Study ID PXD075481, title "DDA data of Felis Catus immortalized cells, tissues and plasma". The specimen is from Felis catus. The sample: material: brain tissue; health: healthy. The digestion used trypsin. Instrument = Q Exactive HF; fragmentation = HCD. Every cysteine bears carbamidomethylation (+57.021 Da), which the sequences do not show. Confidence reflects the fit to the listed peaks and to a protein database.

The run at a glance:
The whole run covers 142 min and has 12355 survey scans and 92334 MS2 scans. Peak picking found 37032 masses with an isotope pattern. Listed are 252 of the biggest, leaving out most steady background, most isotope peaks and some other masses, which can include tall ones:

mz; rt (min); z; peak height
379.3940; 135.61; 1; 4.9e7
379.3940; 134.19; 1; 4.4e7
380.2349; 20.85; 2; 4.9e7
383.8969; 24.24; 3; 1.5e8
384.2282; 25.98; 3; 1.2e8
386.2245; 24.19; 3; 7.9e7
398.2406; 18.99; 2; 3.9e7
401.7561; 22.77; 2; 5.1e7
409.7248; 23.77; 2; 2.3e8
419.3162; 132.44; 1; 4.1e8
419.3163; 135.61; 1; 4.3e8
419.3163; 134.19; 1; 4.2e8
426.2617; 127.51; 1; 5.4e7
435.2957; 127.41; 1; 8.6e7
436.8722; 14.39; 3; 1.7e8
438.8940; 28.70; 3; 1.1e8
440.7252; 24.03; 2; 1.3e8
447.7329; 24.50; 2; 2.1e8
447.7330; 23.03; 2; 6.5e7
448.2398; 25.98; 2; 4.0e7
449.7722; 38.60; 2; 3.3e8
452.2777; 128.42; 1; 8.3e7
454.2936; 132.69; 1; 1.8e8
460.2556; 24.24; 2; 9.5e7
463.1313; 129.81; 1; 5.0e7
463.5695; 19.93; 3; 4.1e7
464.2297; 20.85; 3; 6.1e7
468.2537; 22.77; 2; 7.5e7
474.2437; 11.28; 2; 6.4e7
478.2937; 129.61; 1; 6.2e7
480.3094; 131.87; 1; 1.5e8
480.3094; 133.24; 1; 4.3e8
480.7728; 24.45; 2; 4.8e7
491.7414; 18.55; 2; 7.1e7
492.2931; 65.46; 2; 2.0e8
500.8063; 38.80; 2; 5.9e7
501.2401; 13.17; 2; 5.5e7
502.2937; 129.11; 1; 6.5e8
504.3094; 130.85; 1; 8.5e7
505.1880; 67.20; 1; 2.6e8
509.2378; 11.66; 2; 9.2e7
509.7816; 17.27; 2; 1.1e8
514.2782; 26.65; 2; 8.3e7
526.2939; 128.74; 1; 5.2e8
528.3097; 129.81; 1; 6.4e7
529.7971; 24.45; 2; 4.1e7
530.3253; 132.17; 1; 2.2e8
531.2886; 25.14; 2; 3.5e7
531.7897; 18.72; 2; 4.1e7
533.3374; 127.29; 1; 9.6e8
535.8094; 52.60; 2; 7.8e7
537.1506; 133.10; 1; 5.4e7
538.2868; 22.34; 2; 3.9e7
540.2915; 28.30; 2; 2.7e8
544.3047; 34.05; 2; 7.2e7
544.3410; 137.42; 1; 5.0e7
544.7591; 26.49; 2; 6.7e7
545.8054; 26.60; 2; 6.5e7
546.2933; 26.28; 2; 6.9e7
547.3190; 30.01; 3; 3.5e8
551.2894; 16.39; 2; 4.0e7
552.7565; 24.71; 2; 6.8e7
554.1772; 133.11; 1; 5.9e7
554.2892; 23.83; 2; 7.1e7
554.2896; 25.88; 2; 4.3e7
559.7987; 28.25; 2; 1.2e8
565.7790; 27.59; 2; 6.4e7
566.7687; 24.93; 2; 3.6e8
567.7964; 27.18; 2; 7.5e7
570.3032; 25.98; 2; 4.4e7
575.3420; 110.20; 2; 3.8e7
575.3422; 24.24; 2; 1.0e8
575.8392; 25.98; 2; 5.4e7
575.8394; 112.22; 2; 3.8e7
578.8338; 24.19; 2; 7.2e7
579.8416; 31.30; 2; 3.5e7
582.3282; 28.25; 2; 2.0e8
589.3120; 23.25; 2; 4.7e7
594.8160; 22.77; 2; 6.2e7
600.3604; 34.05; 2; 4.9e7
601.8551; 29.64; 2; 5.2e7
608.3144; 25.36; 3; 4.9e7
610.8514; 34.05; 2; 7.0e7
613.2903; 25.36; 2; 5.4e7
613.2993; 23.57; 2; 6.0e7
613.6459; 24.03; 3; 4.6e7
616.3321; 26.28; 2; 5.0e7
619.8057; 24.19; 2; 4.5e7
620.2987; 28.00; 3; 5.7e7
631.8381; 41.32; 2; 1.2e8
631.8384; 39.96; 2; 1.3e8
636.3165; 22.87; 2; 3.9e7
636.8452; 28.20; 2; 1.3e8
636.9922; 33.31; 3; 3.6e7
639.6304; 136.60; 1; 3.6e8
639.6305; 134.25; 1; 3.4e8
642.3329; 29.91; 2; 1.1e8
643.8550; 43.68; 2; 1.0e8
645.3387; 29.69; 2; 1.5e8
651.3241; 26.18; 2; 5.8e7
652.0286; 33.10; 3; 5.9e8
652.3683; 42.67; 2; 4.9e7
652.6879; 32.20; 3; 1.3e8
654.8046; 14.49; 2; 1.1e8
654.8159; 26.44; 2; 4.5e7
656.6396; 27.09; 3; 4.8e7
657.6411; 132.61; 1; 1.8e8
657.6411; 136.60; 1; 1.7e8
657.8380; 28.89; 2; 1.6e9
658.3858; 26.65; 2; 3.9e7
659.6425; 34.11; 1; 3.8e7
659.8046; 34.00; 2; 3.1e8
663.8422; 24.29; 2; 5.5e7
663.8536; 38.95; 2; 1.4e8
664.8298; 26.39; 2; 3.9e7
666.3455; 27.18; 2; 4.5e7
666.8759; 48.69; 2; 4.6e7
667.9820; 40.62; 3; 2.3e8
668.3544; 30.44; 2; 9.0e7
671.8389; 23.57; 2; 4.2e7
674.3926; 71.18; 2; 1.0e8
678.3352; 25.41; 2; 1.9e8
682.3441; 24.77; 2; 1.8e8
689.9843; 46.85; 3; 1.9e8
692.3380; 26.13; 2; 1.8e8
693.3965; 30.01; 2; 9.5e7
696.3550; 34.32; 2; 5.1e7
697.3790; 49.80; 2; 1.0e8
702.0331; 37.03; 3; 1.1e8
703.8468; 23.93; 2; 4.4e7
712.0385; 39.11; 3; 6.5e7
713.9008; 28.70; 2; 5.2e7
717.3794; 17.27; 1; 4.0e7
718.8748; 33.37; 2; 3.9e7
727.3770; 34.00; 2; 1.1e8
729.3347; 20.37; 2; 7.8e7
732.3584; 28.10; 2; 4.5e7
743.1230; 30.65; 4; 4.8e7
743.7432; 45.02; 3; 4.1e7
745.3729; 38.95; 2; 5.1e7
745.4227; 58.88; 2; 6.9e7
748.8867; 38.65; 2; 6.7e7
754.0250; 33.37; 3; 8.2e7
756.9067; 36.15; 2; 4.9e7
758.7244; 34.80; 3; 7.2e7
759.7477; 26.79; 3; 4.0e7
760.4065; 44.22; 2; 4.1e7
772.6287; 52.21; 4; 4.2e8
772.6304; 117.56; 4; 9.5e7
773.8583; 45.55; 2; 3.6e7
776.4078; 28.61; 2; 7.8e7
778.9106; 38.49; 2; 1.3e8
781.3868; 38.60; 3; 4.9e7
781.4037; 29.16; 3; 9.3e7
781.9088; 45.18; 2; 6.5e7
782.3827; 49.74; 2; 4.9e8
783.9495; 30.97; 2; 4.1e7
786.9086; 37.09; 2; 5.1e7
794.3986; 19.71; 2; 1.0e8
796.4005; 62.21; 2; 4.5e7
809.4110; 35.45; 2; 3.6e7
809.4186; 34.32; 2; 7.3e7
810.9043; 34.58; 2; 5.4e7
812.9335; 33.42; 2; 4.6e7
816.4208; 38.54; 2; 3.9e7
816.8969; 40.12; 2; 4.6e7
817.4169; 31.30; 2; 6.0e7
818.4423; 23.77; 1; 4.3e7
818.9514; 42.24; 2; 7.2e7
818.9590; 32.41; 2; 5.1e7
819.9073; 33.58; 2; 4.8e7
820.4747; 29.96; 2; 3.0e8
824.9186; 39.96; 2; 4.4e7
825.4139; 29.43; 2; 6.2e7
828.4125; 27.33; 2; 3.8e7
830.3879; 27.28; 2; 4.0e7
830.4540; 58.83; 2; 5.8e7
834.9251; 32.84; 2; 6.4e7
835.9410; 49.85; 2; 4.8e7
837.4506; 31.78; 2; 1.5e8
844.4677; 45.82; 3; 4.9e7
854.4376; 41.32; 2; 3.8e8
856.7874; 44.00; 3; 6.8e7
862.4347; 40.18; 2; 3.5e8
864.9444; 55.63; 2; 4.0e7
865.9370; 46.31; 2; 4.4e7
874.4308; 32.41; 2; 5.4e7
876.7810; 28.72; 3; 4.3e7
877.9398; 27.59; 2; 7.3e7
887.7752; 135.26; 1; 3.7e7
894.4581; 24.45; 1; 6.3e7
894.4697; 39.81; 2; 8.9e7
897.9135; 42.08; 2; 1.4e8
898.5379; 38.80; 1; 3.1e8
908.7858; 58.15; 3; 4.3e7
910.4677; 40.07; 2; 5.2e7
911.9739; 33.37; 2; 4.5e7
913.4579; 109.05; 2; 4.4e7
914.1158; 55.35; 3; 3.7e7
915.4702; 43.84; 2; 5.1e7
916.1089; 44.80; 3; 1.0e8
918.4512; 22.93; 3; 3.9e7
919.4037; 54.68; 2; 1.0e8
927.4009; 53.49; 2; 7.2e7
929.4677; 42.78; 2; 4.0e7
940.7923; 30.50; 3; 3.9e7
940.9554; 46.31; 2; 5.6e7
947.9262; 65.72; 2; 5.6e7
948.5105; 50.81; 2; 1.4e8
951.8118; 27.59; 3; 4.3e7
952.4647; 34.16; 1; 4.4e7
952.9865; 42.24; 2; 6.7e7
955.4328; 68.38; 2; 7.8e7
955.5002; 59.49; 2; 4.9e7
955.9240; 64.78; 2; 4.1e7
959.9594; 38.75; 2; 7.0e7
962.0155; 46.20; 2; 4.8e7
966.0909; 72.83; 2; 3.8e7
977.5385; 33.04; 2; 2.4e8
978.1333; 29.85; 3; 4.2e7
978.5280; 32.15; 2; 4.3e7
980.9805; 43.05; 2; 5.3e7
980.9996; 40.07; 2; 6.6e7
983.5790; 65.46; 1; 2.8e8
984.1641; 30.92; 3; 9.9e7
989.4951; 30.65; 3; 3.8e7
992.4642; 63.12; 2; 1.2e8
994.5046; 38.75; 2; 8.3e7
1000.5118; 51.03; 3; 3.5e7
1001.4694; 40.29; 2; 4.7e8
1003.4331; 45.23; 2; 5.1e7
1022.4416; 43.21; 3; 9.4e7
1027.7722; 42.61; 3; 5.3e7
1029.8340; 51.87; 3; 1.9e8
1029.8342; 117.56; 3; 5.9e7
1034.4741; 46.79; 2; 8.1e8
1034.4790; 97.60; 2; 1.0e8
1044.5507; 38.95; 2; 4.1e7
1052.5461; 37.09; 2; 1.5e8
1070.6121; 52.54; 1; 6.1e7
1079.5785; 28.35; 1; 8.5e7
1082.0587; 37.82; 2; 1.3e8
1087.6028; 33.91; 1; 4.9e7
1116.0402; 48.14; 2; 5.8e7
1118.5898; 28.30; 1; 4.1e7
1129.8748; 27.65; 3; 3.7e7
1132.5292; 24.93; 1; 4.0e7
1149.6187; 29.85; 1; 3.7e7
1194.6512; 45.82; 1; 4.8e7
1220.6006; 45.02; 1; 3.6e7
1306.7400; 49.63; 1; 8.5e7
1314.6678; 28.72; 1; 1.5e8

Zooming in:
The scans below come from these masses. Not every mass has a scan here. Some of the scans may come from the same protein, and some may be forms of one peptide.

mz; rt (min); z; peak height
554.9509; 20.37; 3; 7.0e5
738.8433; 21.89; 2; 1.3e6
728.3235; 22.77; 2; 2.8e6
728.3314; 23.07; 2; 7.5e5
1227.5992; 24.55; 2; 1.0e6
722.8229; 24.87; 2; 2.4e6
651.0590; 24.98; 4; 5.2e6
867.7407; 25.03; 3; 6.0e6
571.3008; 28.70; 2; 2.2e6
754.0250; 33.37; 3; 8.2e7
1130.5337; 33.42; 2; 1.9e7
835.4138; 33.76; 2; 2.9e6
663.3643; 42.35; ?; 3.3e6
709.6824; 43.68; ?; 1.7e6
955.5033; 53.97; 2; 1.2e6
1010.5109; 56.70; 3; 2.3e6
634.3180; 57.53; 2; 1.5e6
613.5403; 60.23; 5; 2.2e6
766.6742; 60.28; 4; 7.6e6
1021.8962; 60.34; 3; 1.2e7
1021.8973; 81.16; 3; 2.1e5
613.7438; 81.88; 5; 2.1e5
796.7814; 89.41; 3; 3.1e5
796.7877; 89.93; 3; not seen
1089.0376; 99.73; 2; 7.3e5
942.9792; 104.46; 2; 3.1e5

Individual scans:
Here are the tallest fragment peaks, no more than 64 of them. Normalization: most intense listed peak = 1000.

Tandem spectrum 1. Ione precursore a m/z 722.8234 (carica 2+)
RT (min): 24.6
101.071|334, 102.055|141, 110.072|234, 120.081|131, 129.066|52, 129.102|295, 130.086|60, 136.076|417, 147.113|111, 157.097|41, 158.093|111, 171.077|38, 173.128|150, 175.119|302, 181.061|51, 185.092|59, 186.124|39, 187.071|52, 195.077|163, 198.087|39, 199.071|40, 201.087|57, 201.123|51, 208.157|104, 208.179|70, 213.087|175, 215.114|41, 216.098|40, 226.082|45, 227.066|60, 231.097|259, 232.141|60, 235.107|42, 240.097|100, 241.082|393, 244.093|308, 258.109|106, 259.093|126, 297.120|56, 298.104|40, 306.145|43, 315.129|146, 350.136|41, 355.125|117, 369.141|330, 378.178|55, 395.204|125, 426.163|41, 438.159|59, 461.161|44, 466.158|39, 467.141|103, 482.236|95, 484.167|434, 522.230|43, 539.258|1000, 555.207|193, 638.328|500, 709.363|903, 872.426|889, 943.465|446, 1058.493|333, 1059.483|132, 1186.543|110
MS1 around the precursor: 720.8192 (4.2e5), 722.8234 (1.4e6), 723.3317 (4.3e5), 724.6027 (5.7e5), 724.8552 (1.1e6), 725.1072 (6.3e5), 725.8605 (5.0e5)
Candidate: EEQDAYAVGSYGR
Estimated confidence: 99%
Also possible: none found
Fragment annotation: 101.07 immonium Q | 102.06 a1 | 129.10 int(VG-CO) | 136.08 immonium Y | 157.10 int(VG) | 158.09 y1-NH3 | 175.12 y1 | 187.07 int(DA) | 215.11 y2-NH3 | 216.10 int(QD-CO) | 231.10 a2 | 232.14 y2 | 235.11 int(AY) | 240.10 int(EQ-H2O) | 241.08 b2-H2O | 244.09 int(QD) | 258.11 int(EQ) | 259.09 b2 | 306.15 int(AYA) | 315.13 int(QDA) | 350.14 int(DAY) | 369.14 b3-H2O | 378.18 y3-NH3 | 395.20 y3 | 482.24 y4 | 484.17 b4-H2O | 522.23 y5-NH3 | 539.26 y5 | 555.21 b5-H2O | 638.33 y6 | 709.36 y7 | 872.43 y8 | 943.47 y9 | 1058.49 y10 | 1186.54 y11

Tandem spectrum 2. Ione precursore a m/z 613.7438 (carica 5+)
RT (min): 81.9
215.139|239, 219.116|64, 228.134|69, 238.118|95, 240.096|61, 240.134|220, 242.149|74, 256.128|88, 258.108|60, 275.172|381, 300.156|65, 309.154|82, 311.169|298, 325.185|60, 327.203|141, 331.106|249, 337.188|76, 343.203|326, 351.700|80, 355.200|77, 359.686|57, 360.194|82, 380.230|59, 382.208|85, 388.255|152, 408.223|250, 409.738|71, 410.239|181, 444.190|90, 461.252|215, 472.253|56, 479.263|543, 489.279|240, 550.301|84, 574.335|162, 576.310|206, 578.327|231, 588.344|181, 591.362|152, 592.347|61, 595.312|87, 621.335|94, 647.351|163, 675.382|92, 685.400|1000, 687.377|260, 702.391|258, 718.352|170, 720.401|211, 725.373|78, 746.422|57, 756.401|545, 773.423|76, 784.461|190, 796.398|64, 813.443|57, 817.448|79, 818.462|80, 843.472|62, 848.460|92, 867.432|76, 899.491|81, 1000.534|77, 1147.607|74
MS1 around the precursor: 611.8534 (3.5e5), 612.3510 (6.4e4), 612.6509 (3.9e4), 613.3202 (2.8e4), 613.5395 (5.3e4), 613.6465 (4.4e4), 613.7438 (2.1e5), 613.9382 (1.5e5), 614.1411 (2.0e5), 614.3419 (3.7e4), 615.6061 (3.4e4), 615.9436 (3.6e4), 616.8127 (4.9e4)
Candidate: AAPAPAAAVPAPGPGVAPVPTGVFTDVPVSNIR with an M+1 precursor
Estimated confidence: 90%
Also possible: none found
Fragment annotation: 228.13 int(NI) | 238.12 int(PTG-H2O) | 240.13 b3 | 242.15 int(AAV) | 256.13 int(PTG) | 309.15 int(PGPG) | 311.17 b4 | 325.19 int(PGVA) | 337.19 int(APAP) | 343.20 y6²⁺ | 380.23 a5 | 408.22 b5 | 410.24 int(PAAAV) | 461.25 b6-H2O | 472.25 y4-NH3 | 479.26 b6 | 489.28 y4 | 550.30 b7 | 588.34 y5 | 621.34 b8 | 685.40 y6 | 702.39 b9-H2O | 720.40 b9 | 784.46 y7 | 817.45 b10 | 899.49 y8 | 1000.53 y9 | 1147.61 y10

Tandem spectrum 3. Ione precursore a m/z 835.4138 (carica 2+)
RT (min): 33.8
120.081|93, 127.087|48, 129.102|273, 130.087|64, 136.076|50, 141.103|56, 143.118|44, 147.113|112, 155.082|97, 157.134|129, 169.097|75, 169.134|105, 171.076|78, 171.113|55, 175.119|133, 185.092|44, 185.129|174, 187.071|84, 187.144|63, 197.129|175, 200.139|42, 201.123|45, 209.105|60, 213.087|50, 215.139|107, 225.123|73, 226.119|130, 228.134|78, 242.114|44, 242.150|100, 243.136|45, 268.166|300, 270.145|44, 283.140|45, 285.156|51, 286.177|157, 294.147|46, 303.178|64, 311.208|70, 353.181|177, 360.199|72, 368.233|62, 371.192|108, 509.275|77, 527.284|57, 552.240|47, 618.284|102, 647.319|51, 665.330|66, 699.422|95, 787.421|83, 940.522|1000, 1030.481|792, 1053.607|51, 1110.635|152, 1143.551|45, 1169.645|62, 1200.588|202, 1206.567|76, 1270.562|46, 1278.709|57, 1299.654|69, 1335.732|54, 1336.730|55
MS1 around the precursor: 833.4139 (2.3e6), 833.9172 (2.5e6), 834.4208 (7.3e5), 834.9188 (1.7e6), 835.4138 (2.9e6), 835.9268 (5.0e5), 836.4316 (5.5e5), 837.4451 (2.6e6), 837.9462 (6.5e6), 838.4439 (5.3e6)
Candidate: ELQVGIPVTDEEGQR
Estimated confidence: 99%
Also possible: none found
Fragment annotation: 175.12 y1 | 215.14 a2 | 225.12 b2-H2O | 243.14 b2 | 268.17 int(GIP) | 285.16 int(QVG) | 303.18 y2 | 353.18 b3-H2O | 360.20 y3 | 371.19 b3 | 509.28 b5-H2O | 527.28 b5 | 618.28 y5 | 1030.48 y9 | 1200.59 y11 | 1299.65 y12

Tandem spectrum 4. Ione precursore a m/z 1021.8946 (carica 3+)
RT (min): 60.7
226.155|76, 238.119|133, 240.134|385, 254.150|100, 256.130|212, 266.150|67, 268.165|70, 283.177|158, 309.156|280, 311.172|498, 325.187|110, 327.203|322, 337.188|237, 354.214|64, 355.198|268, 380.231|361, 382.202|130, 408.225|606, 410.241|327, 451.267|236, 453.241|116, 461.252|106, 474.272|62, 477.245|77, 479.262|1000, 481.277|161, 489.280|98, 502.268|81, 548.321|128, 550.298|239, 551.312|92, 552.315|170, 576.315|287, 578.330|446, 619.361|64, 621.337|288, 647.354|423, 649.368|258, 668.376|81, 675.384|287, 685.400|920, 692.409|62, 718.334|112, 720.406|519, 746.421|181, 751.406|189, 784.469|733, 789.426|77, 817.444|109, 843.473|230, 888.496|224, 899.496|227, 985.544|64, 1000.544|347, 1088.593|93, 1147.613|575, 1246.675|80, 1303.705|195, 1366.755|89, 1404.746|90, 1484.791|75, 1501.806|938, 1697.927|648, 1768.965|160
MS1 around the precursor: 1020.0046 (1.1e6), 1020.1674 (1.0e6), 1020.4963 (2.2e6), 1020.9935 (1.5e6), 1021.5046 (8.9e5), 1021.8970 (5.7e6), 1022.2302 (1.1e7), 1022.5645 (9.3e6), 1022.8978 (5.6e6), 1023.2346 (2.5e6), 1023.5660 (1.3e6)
Candidate: AAPAPAAAVPAPGPGVAPVPTGVFTDVPVSNIR
Estimated confidence: 99%
Also possible: none found
Fragment annotation: 238.12 int(PTG-H2O) | 240.13 b3 | 254.15 int(PGV) | 256.13 int(PTG) | 266.15 int(PAP) | 268.17 int(AVP) | 283.18 a4 | 309.16 int(PGPG) | 311.17 b4 | 325.19 int(PGVA) | 337.19 int(APAP) | 355.20 int(VPTG) | 380.23 a5 | 408.23 b5 | 410.24 int(PAAAV) | 451.27 a6 | 461.25 b6-H2O | 477.25 int(PAPGPG) | 479.26 b6 | 489.28 y4 | 502.27 int(PTGVF) | 550.30 b7 | 621.34 b8 | 668.38 y6-NH3 | 685.40 y6 | 692.41 a9 | 720.41 b9 | 751.41 y14²⁺ | 784.47 y7 | 888.50 b11 | 899.50 y8 | 985.54 b12 | 1000.54 y9 | 1088.59 y22²⁺ | 1147.61 y10 | 1246.68 y11 | 1303.71 y12 | 1366.76 b17 | 1404.75 y13 | 1501.81 y14 | 1697.93 y16 | 1768.97 y17

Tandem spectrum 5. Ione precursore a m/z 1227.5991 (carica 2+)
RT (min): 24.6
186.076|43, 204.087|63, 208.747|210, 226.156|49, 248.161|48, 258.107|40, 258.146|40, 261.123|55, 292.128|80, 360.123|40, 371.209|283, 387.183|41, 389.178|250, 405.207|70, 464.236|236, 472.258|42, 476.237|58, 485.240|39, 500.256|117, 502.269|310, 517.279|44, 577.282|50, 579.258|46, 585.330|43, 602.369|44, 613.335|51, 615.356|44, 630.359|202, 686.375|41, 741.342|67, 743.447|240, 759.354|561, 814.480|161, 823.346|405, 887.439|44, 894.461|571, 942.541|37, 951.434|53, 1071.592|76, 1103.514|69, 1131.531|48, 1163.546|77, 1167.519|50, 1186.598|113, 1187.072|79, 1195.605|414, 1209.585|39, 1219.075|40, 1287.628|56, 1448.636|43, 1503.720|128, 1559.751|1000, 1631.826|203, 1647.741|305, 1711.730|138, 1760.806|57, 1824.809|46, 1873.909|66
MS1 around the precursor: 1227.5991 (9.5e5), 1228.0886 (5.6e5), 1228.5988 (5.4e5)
Candidate: KPYQLIAQESESEKPM(ox)DSETK
Estimated confidence: 99%
Also possible: none found
Fragment annotation: 226.16 b2 | 248.16 y2 | 360.12 int(PM(ox)D) | 371.21 b3-H2O | 464.24 y4 | 500.26 b4-NH3 | 502.27 int(PYQL) | 517.28 b4 | 579.26 y5 | 602.37 a5 | 613.34 b5-NH3 | 630.36 b5 | 743.45 b6 | 759.35 y7-CH4SO | 814.48 b7 | 823.35 y7 | 942.54 b8 | 951.43 y8 | 1071.59 b9 | 1103.51 y10-CH4SO | 1163.55 y20²⁺ | 1167.52 y10 | 1219.08 p-NH3²⁺ | 1448.64 y13-CH4SO | 1503.72 b13 | 1631.83 b14 | 1647.74 y15-CH4SO | 1711.73 y15 | 1760.81 y16-CH4SO | 1824.81 y16 | 1873.91 y17-CH4SO

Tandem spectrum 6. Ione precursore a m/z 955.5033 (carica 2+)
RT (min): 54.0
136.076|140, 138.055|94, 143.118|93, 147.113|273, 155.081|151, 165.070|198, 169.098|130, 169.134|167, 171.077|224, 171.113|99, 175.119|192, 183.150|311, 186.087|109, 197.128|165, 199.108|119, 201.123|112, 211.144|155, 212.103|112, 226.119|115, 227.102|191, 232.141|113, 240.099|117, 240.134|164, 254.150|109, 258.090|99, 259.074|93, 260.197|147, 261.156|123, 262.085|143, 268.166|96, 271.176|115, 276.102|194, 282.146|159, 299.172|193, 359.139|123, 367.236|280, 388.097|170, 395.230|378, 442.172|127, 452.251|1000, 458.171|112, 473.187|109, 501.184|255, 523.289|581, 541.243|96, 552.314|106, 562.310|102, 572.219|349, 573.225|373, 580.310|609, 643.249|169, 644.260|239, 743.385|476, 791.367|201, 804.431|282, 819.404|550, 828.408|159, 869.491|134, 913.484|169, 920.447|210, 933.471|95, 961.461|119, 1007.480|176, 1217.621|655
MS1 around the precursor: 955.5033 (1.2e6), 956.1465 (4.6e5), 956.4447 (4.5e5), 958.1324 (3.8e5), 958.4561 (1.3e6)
Candidate: (pyro)-QAVLGAGLPLSTPCTTVNK
Estimated confidence: 99%
Also possible: none found
Fragment annotation: 147.11 y1 | 155.08 a2 | 186.09 int(GAG) | 254.15 a3 | 261.16 y2 | 268.17 int(GLP) | 282.15 b3 | 299.17 int(LGAG) | 359.14 int(TPC) | 367.24 a4 | 395.23 b4 | 452.25 b5 | 523.29 b6 | 552.31 a7 | 580.31 b7 | 819.40 y7 | 920.45 y8 | 1007.48 y9 | 1217.62 y11

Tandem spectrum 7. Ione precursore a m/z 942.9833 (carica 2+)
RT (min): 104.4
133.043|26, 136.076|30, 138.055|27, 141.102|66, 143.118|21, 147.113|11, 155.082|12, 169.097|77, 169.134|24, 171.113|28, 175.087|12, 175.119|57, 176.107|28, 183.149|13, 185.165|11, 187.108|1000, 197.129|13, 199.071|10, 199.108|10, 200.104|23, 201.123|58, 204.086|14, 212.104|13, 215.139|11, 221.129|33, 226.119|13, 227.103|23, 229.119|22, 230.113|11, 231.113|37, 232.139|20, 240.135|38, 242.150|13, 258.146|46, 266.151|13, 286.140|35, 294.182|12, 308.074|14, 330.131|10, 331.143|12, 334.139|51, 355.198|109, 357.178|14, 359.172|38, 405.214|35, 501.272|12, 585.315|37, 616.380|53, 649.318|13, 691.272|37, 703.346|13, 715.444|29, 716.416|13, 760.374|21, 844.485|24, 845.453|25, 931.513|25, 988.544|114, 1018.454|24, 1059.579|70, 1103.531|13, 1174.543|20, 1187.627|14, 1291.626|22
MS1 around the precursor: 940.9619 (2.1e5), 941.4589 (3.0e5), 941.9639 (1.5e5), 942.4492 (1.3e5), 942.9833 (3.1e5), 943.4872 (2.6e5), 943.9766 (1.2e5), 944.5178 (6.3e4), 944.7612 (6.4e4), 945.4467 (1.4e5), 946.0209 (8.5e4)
Candidate: FADVLGLEEEALGSVPAPA
Estimated confidence: 90%
Also possible: none found
Fragment annotation: 143.12 int(LG-CO) | 169.10 y2-H2O | 169.13 int(VP-CO) | 171.11 int(LG) | 187.11 y2 | 197.13 int(VP) | 240.14 y3-H2O | 242.15 int(ALG) | 258.15 y3 | 266.15 int(PAP) | 286.14 int(ADV) | 330.13 int(EEA) | 334.14 b3 | 355.20 y4 | 845.45 b8 | 1103.53 b10

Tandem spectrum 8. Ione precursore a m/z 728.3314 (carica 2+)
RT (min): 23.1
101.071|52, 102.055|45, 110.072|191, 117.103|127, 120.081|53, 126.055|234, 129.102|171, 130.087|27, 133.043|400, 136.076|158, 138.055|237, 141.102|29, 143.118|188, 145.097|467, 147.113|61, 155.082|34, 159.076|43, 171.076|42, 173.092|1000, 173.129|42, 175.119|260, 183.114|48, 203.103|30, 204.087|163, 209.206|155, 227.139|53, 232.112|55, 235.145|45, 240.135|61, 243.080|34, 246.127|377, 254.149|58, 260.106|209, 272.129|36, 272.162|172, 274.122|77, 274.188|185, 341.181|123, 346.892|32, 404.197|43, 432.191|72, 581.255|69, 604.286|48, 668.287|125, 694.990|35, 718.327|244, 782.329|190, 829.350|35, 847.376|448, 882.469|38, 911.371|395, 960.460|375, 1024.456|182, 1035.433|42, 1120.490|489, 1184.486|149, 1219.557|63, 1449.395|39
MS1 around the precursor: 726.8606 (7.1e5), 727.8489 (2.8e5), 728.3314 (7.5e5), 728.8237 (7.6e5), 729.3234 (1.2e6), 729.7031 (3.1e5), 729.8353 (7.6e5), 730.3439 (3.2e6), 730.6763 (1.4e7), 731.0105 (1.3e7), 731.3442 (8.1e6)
Candidate: TAVCIENSCM(ox)VR
Estimated confidence: 99%
Also possible: none found
Fragment annotation: 102.06 immonium E | 133.04 immonium C(cam) | 145.10 a2 | 155.08 b2-H2O | 173.09 b2 | 175.12 y1 | 254.15 b3-H2O | 272.16 b3 | 274.19 y2 | 404.20 y3-NH3 | 432.19 b4 | 581.26 y4 | 604.29 y5-CH4SO | 668.29 y5 | 718.33 y6-CH4SO | 782.33 y6 | 847.38 y7-CH4SO | 911.37 y7 | 960.46 y8-CH4SO | 1024.46 y8 | 1035.43 b9 | 1120.49 y9-CH4SO | 1184.49 y9 | 1219.56 y10-CH4SO

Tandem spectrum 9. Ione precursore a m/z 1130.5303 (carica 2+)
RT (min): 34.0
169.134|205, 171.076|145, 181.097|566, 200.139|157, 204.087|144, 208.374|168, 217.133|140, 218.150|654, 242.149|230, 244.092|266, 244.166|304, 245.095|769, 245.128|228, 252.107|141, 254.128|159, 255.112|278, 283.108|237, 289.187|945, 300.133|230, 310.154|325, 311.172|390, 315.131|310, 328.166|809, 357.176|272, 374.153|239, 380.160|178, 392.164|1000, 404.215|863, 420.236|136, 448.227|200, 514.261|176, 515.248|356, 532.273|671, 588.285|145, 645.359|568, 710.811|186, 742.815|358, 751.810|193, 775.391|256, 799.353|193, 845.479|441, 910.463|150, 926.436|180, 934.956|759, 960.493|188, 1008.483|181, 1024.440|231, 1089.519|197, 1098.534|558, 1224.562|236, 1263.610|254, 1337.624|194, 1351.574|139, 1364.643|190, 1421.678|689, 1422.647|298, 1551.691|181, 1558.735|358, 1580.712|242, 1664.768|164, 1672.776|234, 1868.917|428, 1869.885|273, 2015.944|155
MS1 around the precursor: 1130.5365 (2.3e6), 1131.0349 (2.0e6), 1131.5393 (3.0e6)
Candidate: M(ox)PFPVNHGTSSEDSLLQDAAK
Estimated confidence: 99%
Also possible: none found
Fragment annotation: 181.10 b2-CH4SO | 200.14 y2-H2O | 217.13 int(PF-CO) | 218.15 y2 | 242.15 int(LQ) | 244.09 int(QD) | 245.10 b2 | 245.13 int(PF) | 252.11 int(NH) | 289.19 y3 | 311.17 int(PVN) | 315.13 int(QDA) | 328.17 b3-CH4SO | 357.18 int(LQD) | 374.15 b3-H2O | 392.16 b3 | 404.22 y4 | 448.23 int(PVNH) | 514.26 y5-H2O | 515.25 y5-NH3 | 532.27 y5 | 588.29 b5 | 645.36 y6 | 742.82 b14-H2O²⁺ | 751.81 b14²⁺ | 775.39 b7-CH4SO | 799.35 b15-H2O²⁺ | 845.48 y8 | 926.44 y18-NH3²⁺ | 934.96 y18²⁺ | 960.49 y9 | 1008.48 y19²⁺ | 1098.53 p-CH4SO²⁺ | 1263.61 y12 | 1364.64 y13 | 1421.68 y14 | 1558.74 y15 | 1672.78 y16 | 1868.92 y18 | 2015.94 y19

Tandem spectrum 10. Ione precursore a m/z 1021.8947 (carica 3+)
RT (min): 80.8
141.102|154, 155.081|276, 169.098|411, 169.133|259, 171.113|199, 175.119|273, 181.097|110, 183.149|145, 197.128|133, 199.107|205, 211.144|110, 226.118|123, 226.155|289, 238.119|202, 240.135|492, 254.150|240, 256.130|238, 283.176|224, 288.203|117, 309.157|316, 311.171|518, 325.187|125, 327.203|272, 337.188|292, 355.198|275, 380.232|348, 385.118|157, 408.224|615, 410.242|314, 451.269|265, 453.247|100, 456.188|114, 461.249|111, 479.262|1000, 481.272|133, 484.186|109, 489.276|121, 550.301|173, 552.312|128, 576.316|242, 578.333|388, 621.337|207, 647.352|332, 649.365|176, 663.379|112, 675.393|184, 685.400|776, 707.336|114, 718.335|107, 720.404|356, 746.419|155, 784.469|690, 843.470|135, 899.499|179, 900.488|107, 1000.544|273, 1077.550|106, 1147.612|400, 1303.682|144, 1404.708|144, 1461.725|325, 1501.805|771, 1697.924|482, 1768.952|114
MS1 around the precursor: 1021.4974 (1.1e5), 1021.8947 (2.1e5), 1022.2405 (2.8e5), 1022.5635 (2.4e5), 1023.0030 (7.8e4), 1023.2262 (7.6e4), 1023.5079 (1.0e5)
Same precursor as scan 4, but 20 min later. Shared peaks include that scan's y6, y7, y8, y9, y10, y14, y16 and y17.
Candidate: AAPAPAAAVPAPGPGVAPVPTGVFTDVPVSNIR
Estimated confidence: 98%
Also possible: none found
Fragment annotation: 141.10 int(AP-CO) | 155.08 int(PG) | 169.10 int(AP) | 169.13 int(VP-CO) | 171.11 int(AV) | 175.12 y1 | 181.10 int(PT-H2O) | 197.13 int(VP) | 199.11 int(PT) | 226.12 int(APG) | 238.12 int(PTG-H2O) | 240.14 b3 | 254.15 int(PGV) | 256.13 int(PTG) | 283.18 a4 | 288.20 y2 | 309.16 int(PGPG) | 311.17 b4 | 325.19 int(PGVA) | 337.19 int(APAP) | 355.20 int(VPTG) | 380.23 a5 | 408.22 b5 | 410.24 int(PAAAV) | 451.27 a6 | 461.25 b6-H2O | 479.26 b6 | 489.28 y4 | 550.30 b7 | 621.34 b8 | 685.40 y6 | 720.40 b9 | 784.47 y7 | 899.50 y8 | 1000.54 y9 | 1147.61 y10 | 1501.81 y14 | 1697.92 y16 | 1768.95 y17

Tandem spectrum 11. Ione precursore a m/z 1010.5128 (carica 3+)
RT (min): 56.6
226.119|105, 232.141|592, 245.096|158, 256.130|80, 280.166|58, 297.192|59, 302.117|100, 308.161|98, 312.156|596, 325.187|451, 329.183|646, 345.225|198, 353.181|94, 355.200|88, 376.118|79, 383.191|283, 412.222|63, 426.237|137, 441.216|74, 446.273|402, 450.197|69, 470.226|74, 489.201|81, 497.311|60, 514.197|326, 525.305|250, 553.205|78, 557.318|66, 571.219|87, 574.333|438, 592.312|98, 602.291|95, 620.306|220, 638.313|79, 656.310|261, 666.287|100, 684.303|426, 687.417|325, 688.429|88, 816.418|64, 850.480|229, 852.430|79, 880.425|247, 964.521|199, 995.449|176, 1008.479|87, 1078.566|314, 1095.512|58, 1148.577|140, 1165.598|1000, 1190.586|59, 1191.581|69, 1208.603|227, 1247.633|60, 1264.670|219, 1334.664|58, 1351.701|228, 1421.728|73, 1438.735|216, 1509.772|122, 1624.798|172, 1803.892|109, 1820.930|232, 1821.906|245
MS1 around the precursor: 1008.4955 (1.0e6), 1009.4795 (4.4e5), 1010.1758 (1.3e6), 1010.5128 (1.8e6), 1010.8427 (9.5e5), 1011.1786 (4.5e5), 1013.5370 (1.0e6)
Candidate: TVQPVPM(ox)GPDGLPVDASSVSNNYIQTLGR with an M+1 precursor
Estimated confidence: 70%
Also possible: TVQPVPMGP(ox)DGLPVDASSVSNNYIQTLGR with an M+1 precursor 15%; TVQPVP(ox)MGPDGLPVDASSVSNNYIQTLGR with an M+1 precursor 15%
Fragment annotation, assuming the first: 226.12 int(QP) | 232.14 y2 | 245.10 int(PM(ox)) | 302.12 int(PM(ox)G) | 312.16 b3-NH3 | 325.19 int(VQP) | 329.18 b3 | 345.23 y3 | 383.19 int(PDGL) | 426.24 b4 | 441.22 int(PVPM(ox)) | 446.27 y4 | 470.23 int(PVDAS) | 497.31 a5 | 514.20 int(PM(ox)GPD) | 525.31 b5 | 571.22 int(PM(ox)GPDG) | 574.33 y5 | 687.42 y6 | 850.48 y7 | 964.52 y8 | 1078.57 y9 | 1095.51 b11 | 1148.58 y10-NH3 | 1165.60 y10 | 1190.59 b12-H2O | 1191.58 b12-NH3 | 1208.60 b12 | 1247.63 y11-NH3 | 1264.67 y11 | 1334.66 y12-NH3 | 1351.70 y12 | 1438.74 y13 | 1509.77 y14 | 1624.80 y15 | 1803.89 y17-NH3 | 1820.93 y17

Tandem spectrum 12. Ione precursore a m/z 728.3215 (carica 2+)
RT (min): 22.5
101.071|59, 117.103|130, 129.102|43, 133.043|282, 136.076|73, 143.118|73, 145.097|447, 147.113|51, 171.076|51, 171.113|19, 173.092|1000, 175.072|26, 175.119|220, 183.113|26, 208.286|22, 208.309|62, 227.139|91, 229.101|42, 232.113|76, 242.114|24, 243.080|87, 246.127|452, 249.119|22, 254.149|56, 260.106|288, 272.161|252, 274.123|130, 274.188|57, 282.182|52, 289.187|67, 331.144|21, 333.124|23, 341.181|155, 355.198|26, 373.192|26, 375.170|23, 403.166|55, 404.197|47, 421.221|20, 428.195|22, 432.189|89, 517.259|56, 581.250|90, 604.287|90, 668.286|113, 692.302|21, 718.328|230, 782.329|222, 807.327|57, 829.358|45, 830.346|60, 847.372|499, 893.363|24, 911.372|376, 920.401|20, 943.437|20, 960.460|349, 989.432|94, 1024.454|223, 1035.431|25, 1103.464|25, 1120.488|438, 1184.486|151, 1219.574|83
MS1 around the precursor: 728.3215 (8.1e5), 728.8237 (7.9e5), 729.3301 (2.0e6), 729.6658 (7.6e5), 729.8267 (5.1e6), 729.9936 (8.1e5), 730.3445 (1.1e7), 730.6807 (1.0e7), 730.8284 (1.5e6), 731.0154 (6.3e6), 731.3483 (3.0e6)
Same precursor as scan 8. Shared peaks include scan 8's y1, y2, y4, y5, y6, y7, y8 and y9.
Candidate: TAVCIENSCM(ox)VR
Estimated confidence: 99%
Also possible: none found
Fragment annotation: 133.04 immonium C(cam) | 143.12 int(AV-CO) | 145.10 a2 | 171.11 int(AV) | 173.09 b2 | 175.12 y1 | 232.11 int(VC-CO) | 246.13 int(CI-CO) | 254.15 b3-H2O | 260.11 int(VC) | 272.16 b3 | 274.12 int(CI) | 274.19 y2 | 331.14 int(AVC) | 373.19 int(VCI) | 403.17 int(CIE) | 404.20 y3-NH3 | 421.22 y3 | 432.19 b4 | 517.26 y4-CH4SO | 581.25 y4 | 604.29 y5-CH4SO | 668.29 y5 | 718.33 y6-CH4SO | 782.33 y6 | 847.37 y7-CH4SO | 893.36 y7-H2O | 911.37 y7 | 960.46 y8-CH4SO | 1024.45 y8 | 1035.43 b9 | 1120.49 y9-CH4SO | 1184.49 y9

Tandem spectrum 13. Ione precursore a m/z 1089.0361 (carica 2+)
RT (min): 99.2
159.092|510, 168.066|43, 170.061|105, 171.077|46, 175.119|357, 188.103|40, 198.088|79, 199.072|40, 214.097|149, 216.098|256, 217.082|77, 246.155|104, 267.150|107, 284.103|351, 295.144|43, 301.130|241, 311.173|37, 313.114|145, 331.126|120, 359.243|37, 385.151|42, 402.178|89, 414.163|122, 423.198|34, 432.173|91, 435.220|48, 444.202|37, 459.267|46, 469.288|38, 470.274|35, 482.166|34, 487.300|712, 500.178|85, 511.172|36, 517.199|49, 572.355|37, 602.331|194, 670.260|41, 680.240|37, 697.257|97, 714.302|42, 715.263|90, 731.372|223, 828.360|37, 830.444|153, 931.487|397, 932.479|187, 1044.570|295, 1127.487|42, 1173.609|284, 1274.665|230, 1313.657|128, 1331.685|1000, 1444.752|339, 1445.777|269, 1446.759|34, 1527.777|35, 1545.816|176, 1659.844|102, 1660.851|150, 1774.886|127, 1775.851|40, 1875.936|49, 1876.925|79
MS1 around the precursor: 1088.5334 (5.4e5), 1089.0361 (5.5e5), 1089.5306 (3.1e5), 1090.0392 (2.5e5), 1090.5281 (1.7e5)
Candidate: unassigned

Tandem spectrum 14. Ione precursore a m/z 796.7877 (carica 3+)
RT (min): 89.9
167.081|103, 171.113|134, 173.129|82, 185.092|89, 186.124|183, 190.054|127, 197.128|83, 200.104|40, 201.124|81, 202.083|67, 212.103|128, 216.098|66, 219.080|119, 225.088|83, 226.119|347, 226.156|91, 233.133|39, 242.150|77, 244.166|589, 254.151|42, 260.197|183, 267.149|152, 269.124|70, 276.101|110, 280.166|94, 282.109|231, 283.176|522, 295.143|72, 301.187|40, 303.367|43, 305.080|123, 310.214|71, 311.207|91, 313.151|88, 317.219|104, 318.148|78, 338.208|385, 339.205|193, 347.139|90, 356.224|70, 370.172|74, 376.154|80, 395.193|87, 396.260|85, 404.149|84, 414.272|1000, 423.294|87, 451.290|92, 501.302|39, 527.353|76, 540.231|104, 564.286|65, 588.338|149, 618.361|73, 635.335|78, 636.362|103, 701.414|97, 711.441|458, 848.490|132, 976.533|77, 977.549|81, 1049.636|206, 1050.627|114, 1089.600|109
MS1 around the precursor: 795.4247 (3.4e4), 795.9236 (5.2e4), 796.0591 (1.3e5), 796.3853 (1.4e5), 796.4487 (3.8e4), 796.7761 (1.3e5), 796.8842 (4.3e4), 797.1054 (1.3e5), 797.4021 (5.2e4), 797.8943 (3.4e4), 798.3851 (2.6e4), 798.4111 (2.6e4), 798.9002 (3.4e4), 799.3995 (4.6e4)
Candidate: QILLGPNTGLSGGMPGALPSLPGKL
Estimated confidence: 90%
Also possible: none found
Fragment annotation: 202.08 int(SGG) | 226.12 int(PGA) | 242.15 b2 | 260.20 y2 | 269.12 int(GPN) | 283.18 int(PGK) | 295.14 int(PNT-H2O) | 313.15 int(PNT) | 317.22 y3 | 338.21 b3-NH3 | 339.21 int(PGAL) | 356.22 y7²⁺ | 370.17 int(GPNT) | 396.26 y4-H2O | 414.27 y4 | 451.29 b4-NH3 | 527.35 y5 | 711.44 y7 | 1049.64 y11

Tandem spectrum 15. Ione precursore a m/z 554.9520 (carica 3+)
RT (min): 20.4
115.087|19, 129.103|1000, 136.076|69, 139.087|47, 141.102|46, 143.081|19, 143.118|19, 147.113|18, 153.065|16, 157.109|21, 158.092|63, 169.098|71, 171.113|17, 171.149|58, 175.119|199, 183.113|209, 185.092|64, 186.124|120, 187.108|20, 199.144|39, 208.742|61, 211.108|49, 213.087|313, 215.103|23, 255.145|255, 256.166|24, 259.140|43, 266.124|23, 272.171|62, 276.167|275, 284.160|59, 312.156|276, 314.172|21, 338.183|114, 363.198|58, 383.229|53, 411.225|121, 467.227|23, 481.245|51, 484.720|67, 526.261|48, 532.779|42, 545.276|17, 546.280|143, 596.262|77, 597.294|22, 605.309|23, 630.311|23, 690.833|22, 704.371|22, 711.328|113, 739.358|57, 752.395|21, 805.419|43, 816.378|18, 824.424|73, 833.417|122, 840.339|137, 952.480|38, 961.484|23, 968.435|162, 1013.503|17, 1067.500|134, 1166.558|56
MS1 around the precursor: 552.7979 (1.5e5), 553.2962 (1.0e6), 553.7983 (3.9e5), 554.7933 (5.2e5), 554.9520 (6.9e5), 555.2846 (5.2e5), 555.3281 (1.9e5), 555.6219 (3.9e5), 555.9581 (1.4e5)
Candidate: GKPDVVVKEDEEYR
Estimated confidence: 99%
Also possible: none found
Fragment annotation: 136.08 immonium Y | 157.11 y1-H2O | 158.09 y1-NH3 | 169.10 b2-NH3 | 175.12 y1 | 186.12 b2 | 312.16 int(PDV) | 314.17 int(DVV) | 338.18 y2 | 411.23 int(PDVV) | 467.23 y3 | 484.72 y7²⁺ | 596.26 y4 | 690.83 y11²⁺ | 739.36 y12²⁺ | 840.34 y6 | 968.44 y7 | 1067.50 y8 | 1166.56 y9

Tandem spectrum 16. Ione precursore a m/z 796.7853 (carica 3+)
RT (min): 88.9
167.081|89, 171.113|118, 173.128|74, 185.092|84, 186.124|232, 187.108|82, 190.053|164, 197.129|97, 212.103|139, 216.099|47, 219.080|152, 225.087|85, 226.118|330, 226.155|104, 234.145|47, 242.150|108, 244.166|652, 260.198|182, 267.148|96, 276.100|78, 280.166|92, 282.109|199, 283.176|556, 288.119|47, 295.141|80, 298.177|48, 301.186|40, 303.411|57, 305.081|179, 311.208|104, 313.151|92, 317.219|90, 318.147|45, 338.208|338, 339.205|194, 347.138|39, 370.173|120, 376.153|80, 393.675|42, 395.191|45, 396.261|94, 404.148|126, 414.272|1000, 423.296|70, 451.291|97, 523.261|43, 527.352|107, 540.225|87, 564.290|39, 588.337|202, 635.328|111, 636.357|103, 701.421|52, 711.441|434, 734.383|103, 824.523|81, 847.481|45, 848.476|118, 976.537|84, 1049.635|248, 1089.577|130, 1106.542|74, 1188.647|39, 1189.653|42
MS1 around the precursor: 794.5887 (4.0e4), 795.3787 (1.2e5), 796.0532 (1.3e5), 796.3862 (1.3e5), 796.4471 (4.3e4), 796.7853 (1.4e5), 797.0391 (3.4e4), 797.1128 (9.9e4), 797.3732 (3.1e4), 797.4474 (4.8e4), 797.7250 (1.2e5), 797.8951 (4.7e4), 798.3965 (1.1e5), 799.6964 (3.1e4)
Same precursor as scan 14. Shared peaks include scan 14's b2, y2, y3, y4, y5, y7 and y11.
Candidate: QILLGPNTGLSGGMPGALPSLPGKL
Estimated confidence: 90%
Also possible: none found
Fragment annotation: 226.12 int(PGA) | 242.15 b2 | 260.20 y2 | 280.17 int(LPS-H2O) | 283.18 int(PGK) | 295.14 int(PNT-H2O) | 298.18 int(LPS) | 313.15 int(PNT) | 317.22 y3 | 338.21 b3-NH3 | 339.21 int(PGAL) | 370.17 int(GPNT) | 396.26 y4-H2O | 414.27 y4 | 451.29 b4-NH3 | 527.35 y5 | 711.44 y7 | 824.52 y8 | 1049.64 y11

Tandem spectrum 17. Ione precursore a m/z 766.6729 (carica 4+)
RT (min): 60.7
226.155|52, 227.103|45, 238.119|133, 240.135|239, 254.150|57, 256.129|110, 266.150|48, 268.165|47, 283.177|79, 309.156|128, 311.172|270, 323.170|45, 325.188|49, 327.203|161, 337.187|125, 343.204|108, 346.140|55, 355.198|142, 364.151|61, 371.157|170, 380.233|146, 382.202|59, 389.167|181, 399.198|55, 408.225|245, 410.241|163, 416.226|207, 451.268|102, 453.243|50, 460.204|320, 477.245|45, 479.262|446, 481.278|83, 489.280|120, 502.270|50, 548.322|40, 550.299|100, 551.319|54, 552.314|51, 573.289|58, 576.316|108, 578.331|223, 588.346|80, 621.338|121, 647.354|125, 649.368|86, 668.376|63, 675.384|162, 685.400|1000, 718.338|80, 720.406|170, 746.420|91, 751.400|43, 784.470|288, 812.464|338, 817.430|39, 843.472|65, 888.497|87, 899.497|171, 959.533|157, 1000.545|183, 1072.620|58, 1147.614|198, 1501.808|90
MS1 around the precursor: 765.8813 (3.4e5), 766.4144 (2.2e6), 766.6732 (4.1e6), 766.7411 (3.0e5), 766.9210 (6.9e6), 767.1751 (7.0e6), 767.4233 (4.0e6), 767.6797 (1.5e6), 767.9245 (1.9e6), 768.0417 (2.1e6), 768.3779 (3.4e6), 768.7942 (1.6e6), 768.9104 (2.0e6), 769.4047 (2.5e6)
The same neutral mass as scan 10, in a different charge state, but 20 min earlier. The peaks in common include that scan's b9, y4, y6, y7, y8, y9, y10 and y14.
Candidate: AAPAPAAAVPAPGPGVAPVPTGVFTDVPVSNIR
Estimated confidence: 99%
Also possible: none found
Fragment annotation: 238.12 int(PTG-H2O) | 240.14 b3 | 254.15 int(PGV) | 256.13 int(PTG) | 266.15 int(PAP) | 268.17 int(AVP) | 283.18 a4 | 309.16 int(PGPG) | 311.17 b4 | 323.17 int(PAPG) | 325.19 int(PGVA) | 337.19 int(APAP) | 343.20 y6²⁺ | 346.14 int(FTD-H2O) | 355.20 int(VPTG) | 364.15 int(FTD) | 380.23 a5 | 408.23 b5 | 410.24 int(PAAAV) | 451.27 a6 | 477.25 int(PAPGPG) | 479.26 b6 | 489.28 y4 | 502.27 int(PTGVF) | 550.30 b7 | 551.32 int(PVPTGV) | 588.35 y5 | 621.34 b8 | 668.38 y6-NH3 | 685.40 y6 | 720.41 b9 | 751.40 y14²⁺ | 784.47 y7 | 888.50 b11 | 899.50 y8 | 1000.55 y9 | 1147.61 y10 | 1501.81 y14

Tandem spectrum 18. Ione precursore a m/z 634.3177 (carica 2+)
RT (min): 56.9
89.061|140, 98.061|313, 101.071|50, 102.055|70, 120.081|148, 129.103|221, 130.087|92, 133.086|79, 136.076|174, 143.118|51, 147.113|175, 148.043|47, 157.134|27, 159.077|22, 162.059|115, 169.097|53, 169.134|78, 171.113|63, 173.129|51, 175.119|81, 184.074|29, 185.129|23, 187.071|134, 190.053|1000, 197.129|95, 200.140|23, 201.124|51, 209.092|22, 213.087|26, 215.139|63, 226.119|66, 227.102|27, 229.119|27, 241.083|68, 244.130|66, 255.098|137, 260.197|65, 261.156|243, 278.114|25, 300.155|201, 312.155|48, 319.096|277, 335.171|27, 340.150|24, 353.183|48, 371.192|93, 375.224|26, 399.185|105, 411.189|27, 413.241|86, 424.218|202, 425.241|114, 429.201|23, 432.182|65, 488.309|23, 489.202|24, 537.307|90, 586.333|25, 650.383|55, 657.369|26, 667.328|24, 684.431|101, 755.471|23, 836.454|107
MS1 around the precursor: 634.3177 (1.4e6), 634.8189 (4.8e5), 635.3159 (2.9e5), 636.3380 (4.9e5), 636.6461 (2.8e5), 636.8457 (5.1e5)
Candidate: (ac)-M(ox)ELGELLYNK
Estimated confidence: 99%
Also possible: none found
Fragment annotation: 102.06 immonium E | 129.10 y1-H2O | 130.09 y1-NH3 | 136.08 immonium Y | 143.12 int(LG-CO) | 147.11 y1 | 159.08 int(GE-CO) | 162.06 a1 | 171.11 int(LG) | 187.07 int(GE) | 190.05 b1 | 244.13 y2-NH3 | 255.10 b2-CH4SO | 261.16 y2 | 278.11 int(YN) | 300.16 int(ELG) | 319.10 b2 | 413.24 int(LGEL) | 424.22 y3 | 429.20 int(ELGE) | 432.18 b3 | 489.20 b4 | 537.31 y4 | 650.38 y5 | 667.33 b6-CH4SO | 836.45 y7

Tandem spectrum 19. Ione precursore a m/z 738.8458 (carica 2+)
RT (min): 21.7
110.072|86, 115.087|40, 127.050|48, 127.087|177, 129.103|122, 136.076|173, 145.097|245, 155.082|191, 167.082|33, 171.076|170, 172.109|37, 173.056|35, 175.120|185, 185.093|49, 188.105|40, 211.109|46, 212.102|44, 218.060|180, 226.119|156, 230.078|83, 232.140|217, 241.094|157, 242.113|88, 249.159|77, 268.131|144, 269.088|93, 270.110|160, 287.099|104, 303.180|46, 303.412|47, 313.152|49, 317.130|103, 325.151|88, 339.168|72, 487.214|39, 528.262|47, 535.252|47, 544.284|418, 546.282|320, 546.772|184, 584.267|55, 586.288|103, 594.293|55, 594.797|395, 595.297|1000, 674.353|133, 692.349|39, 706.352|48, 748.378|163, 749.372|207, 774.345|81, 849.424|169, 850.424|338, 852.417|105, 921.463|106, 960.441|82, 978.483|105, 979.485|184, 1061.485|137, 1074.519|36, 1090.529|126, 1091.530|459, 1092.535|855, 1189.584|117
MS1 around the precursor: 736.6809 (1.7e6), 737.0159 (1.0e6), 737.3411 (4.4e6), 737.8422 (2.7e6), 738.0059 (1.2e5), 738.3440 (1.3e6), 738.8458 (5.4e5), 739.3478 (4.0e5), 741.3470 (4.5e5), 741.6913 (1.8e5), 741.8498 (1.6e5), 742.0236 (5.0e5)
Candidate: GCVVTSVESNPDGR
Estimated confidence: 90%
Also possible: none found
Fragment annotation: 175.12 y1 | 218.06 b2 | 232.14 y2 | 317.13 b3 | 774.35 y7 | 960.44 y9 | 1061.49 y10

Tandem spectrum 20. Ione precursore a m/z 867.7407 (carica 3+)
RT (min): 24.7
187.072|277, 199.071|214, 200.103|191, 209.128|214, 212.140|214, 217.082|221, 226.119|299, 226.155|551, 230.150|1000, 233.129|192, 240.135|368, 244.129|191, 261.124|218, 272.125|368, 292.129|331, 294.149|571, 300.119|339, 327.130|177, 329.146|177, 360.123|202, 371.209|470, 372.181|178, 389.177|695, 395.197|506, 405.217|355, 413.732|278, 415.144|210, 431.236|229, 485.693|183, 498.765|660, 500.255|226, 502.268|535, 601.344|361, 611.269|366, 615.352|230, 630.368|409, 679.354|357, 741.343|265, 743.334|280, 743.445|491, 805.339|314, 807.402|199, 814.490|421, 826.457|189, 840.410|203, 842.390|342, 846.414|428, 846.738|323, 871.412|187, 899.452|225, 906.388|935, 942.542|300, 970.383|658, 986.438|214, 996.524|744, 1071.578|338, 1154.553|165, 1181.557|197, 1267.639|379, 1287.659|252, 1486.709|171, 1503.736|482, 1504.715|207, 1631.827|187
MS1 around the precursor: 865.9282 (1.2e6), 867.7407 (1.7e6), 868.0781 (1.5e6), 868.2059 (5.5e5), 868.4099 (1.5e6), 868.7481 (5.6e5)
Against scan 5, this peptide measures about 147.02 Da heavier. Recurring here: that scan's b2, b5, b6, b7, b8, b9, b13 and b14. Shifted by that mass: that scan's y7 to 970.38 (y8 here).
Candidate: KPYQLIAQESESEKPM(ox)DSETKM(ox)
Estimated confidence: 99%
Also possible: none found
Fragment annotation: 209.13 b2-NH3 | 226.16 b2 | 230.15 y2-CH4SO | 294.15 y2 | 329.15 int(AQE) | 360.12 int(PM(ox)D) | 371.21 b3-H2O | 395.20 y3 | 405.22 int(YQL) | 485.69 y8²⁺ | 500.26 b4-NH3 | 502.27 int(PYQL) | 611.27 y5 | 615.35 int(PYQLI) | 630.37 b5 | 743.45 b6 | 807.40 b14-H2O²⁺ | 814.49 b7 | 846.41 p-CH4SO³⁺ | 906.39 y8-CH4SO | 942.54 b8 | 970.38 y8 | 986.44 y17²⁺ | 1071.58 b9 | 1154.55 b20²⁺ | 1287.66 b11 | 1486.71 b13-NH3 | 1503.74 b13 | 1631.83 b14

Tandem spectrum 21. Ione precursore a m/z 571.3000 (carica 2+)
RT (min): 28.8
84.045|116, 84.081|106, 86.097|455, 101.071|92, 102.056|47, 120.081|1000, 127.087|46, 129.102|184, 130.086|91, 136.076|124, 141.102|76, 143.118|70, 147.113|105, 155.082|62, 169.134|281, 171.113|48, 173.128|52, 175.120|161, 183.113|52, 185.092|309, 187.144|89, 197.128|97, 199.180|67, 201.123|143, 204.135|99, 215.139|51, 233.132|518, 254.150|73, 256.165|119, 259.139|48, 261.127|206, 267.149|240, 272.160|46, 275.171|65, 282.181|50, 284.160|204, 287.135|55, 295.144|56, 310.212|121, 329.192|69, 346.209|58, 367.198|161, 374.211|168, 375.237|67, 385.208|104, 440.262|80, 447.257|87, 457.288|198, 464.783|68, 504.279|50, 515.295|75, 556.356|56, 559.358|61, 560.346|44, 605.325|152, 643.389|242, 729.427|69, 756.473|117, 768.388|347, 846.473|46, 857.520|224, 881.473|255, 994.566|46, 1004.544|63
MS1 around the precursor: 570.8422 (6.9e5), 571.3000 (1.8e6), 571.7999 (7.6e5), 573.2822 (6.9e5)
Candidate: M(ox)LLYTEVTR
Estimated confidence: 99%
Also possible: none found
Fragment annotation: 84.05 immonium E-H2O | 86.10 immonium L/I | 102.06 immonium E | 136.08 immonium Y | 175.12 y1 | 197.13 b2-CH4SO | 233.13 a2 | 259.14 y2-NH3 | 261.13 b2 | 310.21 b3-CH4SO | 374.21 b3 | 375.24 y3 | 504.28 y4 | 605.33 y5 | 768.39 y6 | 881.47 y7 | 994.57 y8
Likely co-fragmented peptide: FFTGQITAAGK, 2+, precursor 570.81. Ions: 147.11 y1 | 204.14 y2 | 275.17 y3 | 295.14 b2 | 346.21 y4 | 447.26 y5 | 846.47 y9

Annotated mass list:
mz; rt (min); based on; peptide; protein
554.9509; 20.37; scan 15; GKPDVVVKEDEEYR; ACAT1
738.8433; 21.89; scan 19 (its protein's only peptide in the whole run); GCVVTSVESNPDGR; PLEK (rests on one peptide)
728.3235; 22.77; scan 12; TAVCIENSCM(ox)VR; POSTN
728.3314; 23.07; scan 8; TAVCIENSCM(ox)VR; POSTN
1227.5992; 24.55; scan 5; KPYQLIAQESESEKPM(ox)DSETK; SLC1A3
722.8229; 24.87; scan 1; EEQDAYAVGSYGR; ACAT1
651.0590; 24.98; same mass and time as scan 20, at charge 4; KPYQLIAQESESEKPM(ox)DSETKM(ox); SLC1A3
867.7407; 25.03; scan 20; KPYQLIAQESESEKPM(ox)DSETKM(ox); SLC1A3
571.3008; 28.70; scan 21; M(ox)LLYTEVTR; GDI2
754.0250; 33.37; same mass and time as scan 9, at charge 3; M(ox)PFPVNHGTSSEDSLLQDAAK; UCHL1
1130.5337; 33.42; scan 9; M(ox)PFPVNHGTSSEDSLLQDAAK; UCHL1
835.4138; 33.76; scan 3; ELQVGIPVTDEEGQR; SFXN3
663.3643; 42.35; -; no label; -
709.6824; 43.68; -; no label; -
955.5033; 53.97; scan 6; (pyro)-QAVLGAGLPLSTPCTTVNK; ACAT1
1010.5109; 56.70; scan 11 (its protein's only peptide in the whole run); TVQPVPM(ox)GPDGLPVDASSVSNNYIQTLGR with an M+1 precursor (site uncertain); CTNND1 (rests on one peptide)
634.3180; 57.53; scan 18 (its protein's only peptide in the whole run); (ac)-M(ox)ELGELLYNK; PLK1 (rests on one peptide)
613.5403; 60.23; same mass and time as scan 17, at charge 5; AAPAPAAAVPAPGPGVAPVPTGVFTDVPVSNIR; DLAT
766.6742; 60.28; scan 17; AAPAPAAAVPAPGPGVAPVPTGVFTDVPVSNIR; DLAT
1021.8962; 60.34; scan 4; AAPAPAAAVPAPGPGVAPVPTGVFTDVPVSNIR; DLAT
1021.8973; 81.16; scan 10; AAPAPAAAVPAPGPGVAPVPTGVFTDVPVSNIR; DLAT
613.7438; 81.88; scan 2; AAPAPAAAVPAPGPGVAPVPTGVFTDVPVSNIR with an M+1 precursor; DLAT
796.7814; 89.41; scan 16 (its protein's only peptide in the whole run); QILLGPNTGLSGGMPGALPSLPGKL; TOMM22 (rests on one peptide)
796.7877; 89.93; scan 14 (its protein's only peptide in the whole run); QILLGPNTGLSGGMPGALPSLPGKL; TOMM22 (rests on one peptide)
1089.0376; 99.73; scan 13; no label; -
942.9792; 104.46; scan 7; FADVLGLEEEALGSVPAPA; UCHL1

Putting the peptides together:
- Scans 1, 6 and 15: 3 peptides of Acetyl-CoA acetyltransferase, mitochondrial (ACAT1, A0ABI7XE45). These scans cover residues 106-124, 209-221 and 244-257 of its 427 residues.
- Scans 5 and 20: 2 peptides of Amino acid transporter (SLC1A3, A0ABI7ZFM2). These scans cover residues 521-542 of its 542 residues.
- Scans 7 and 9: 2 peptides of Ubiquitin carboxyl-terminal hydrolase (UCHL1, A0ABI7ZPN9). These scans cover residues 152-170 and 303-323 of its 347 residues.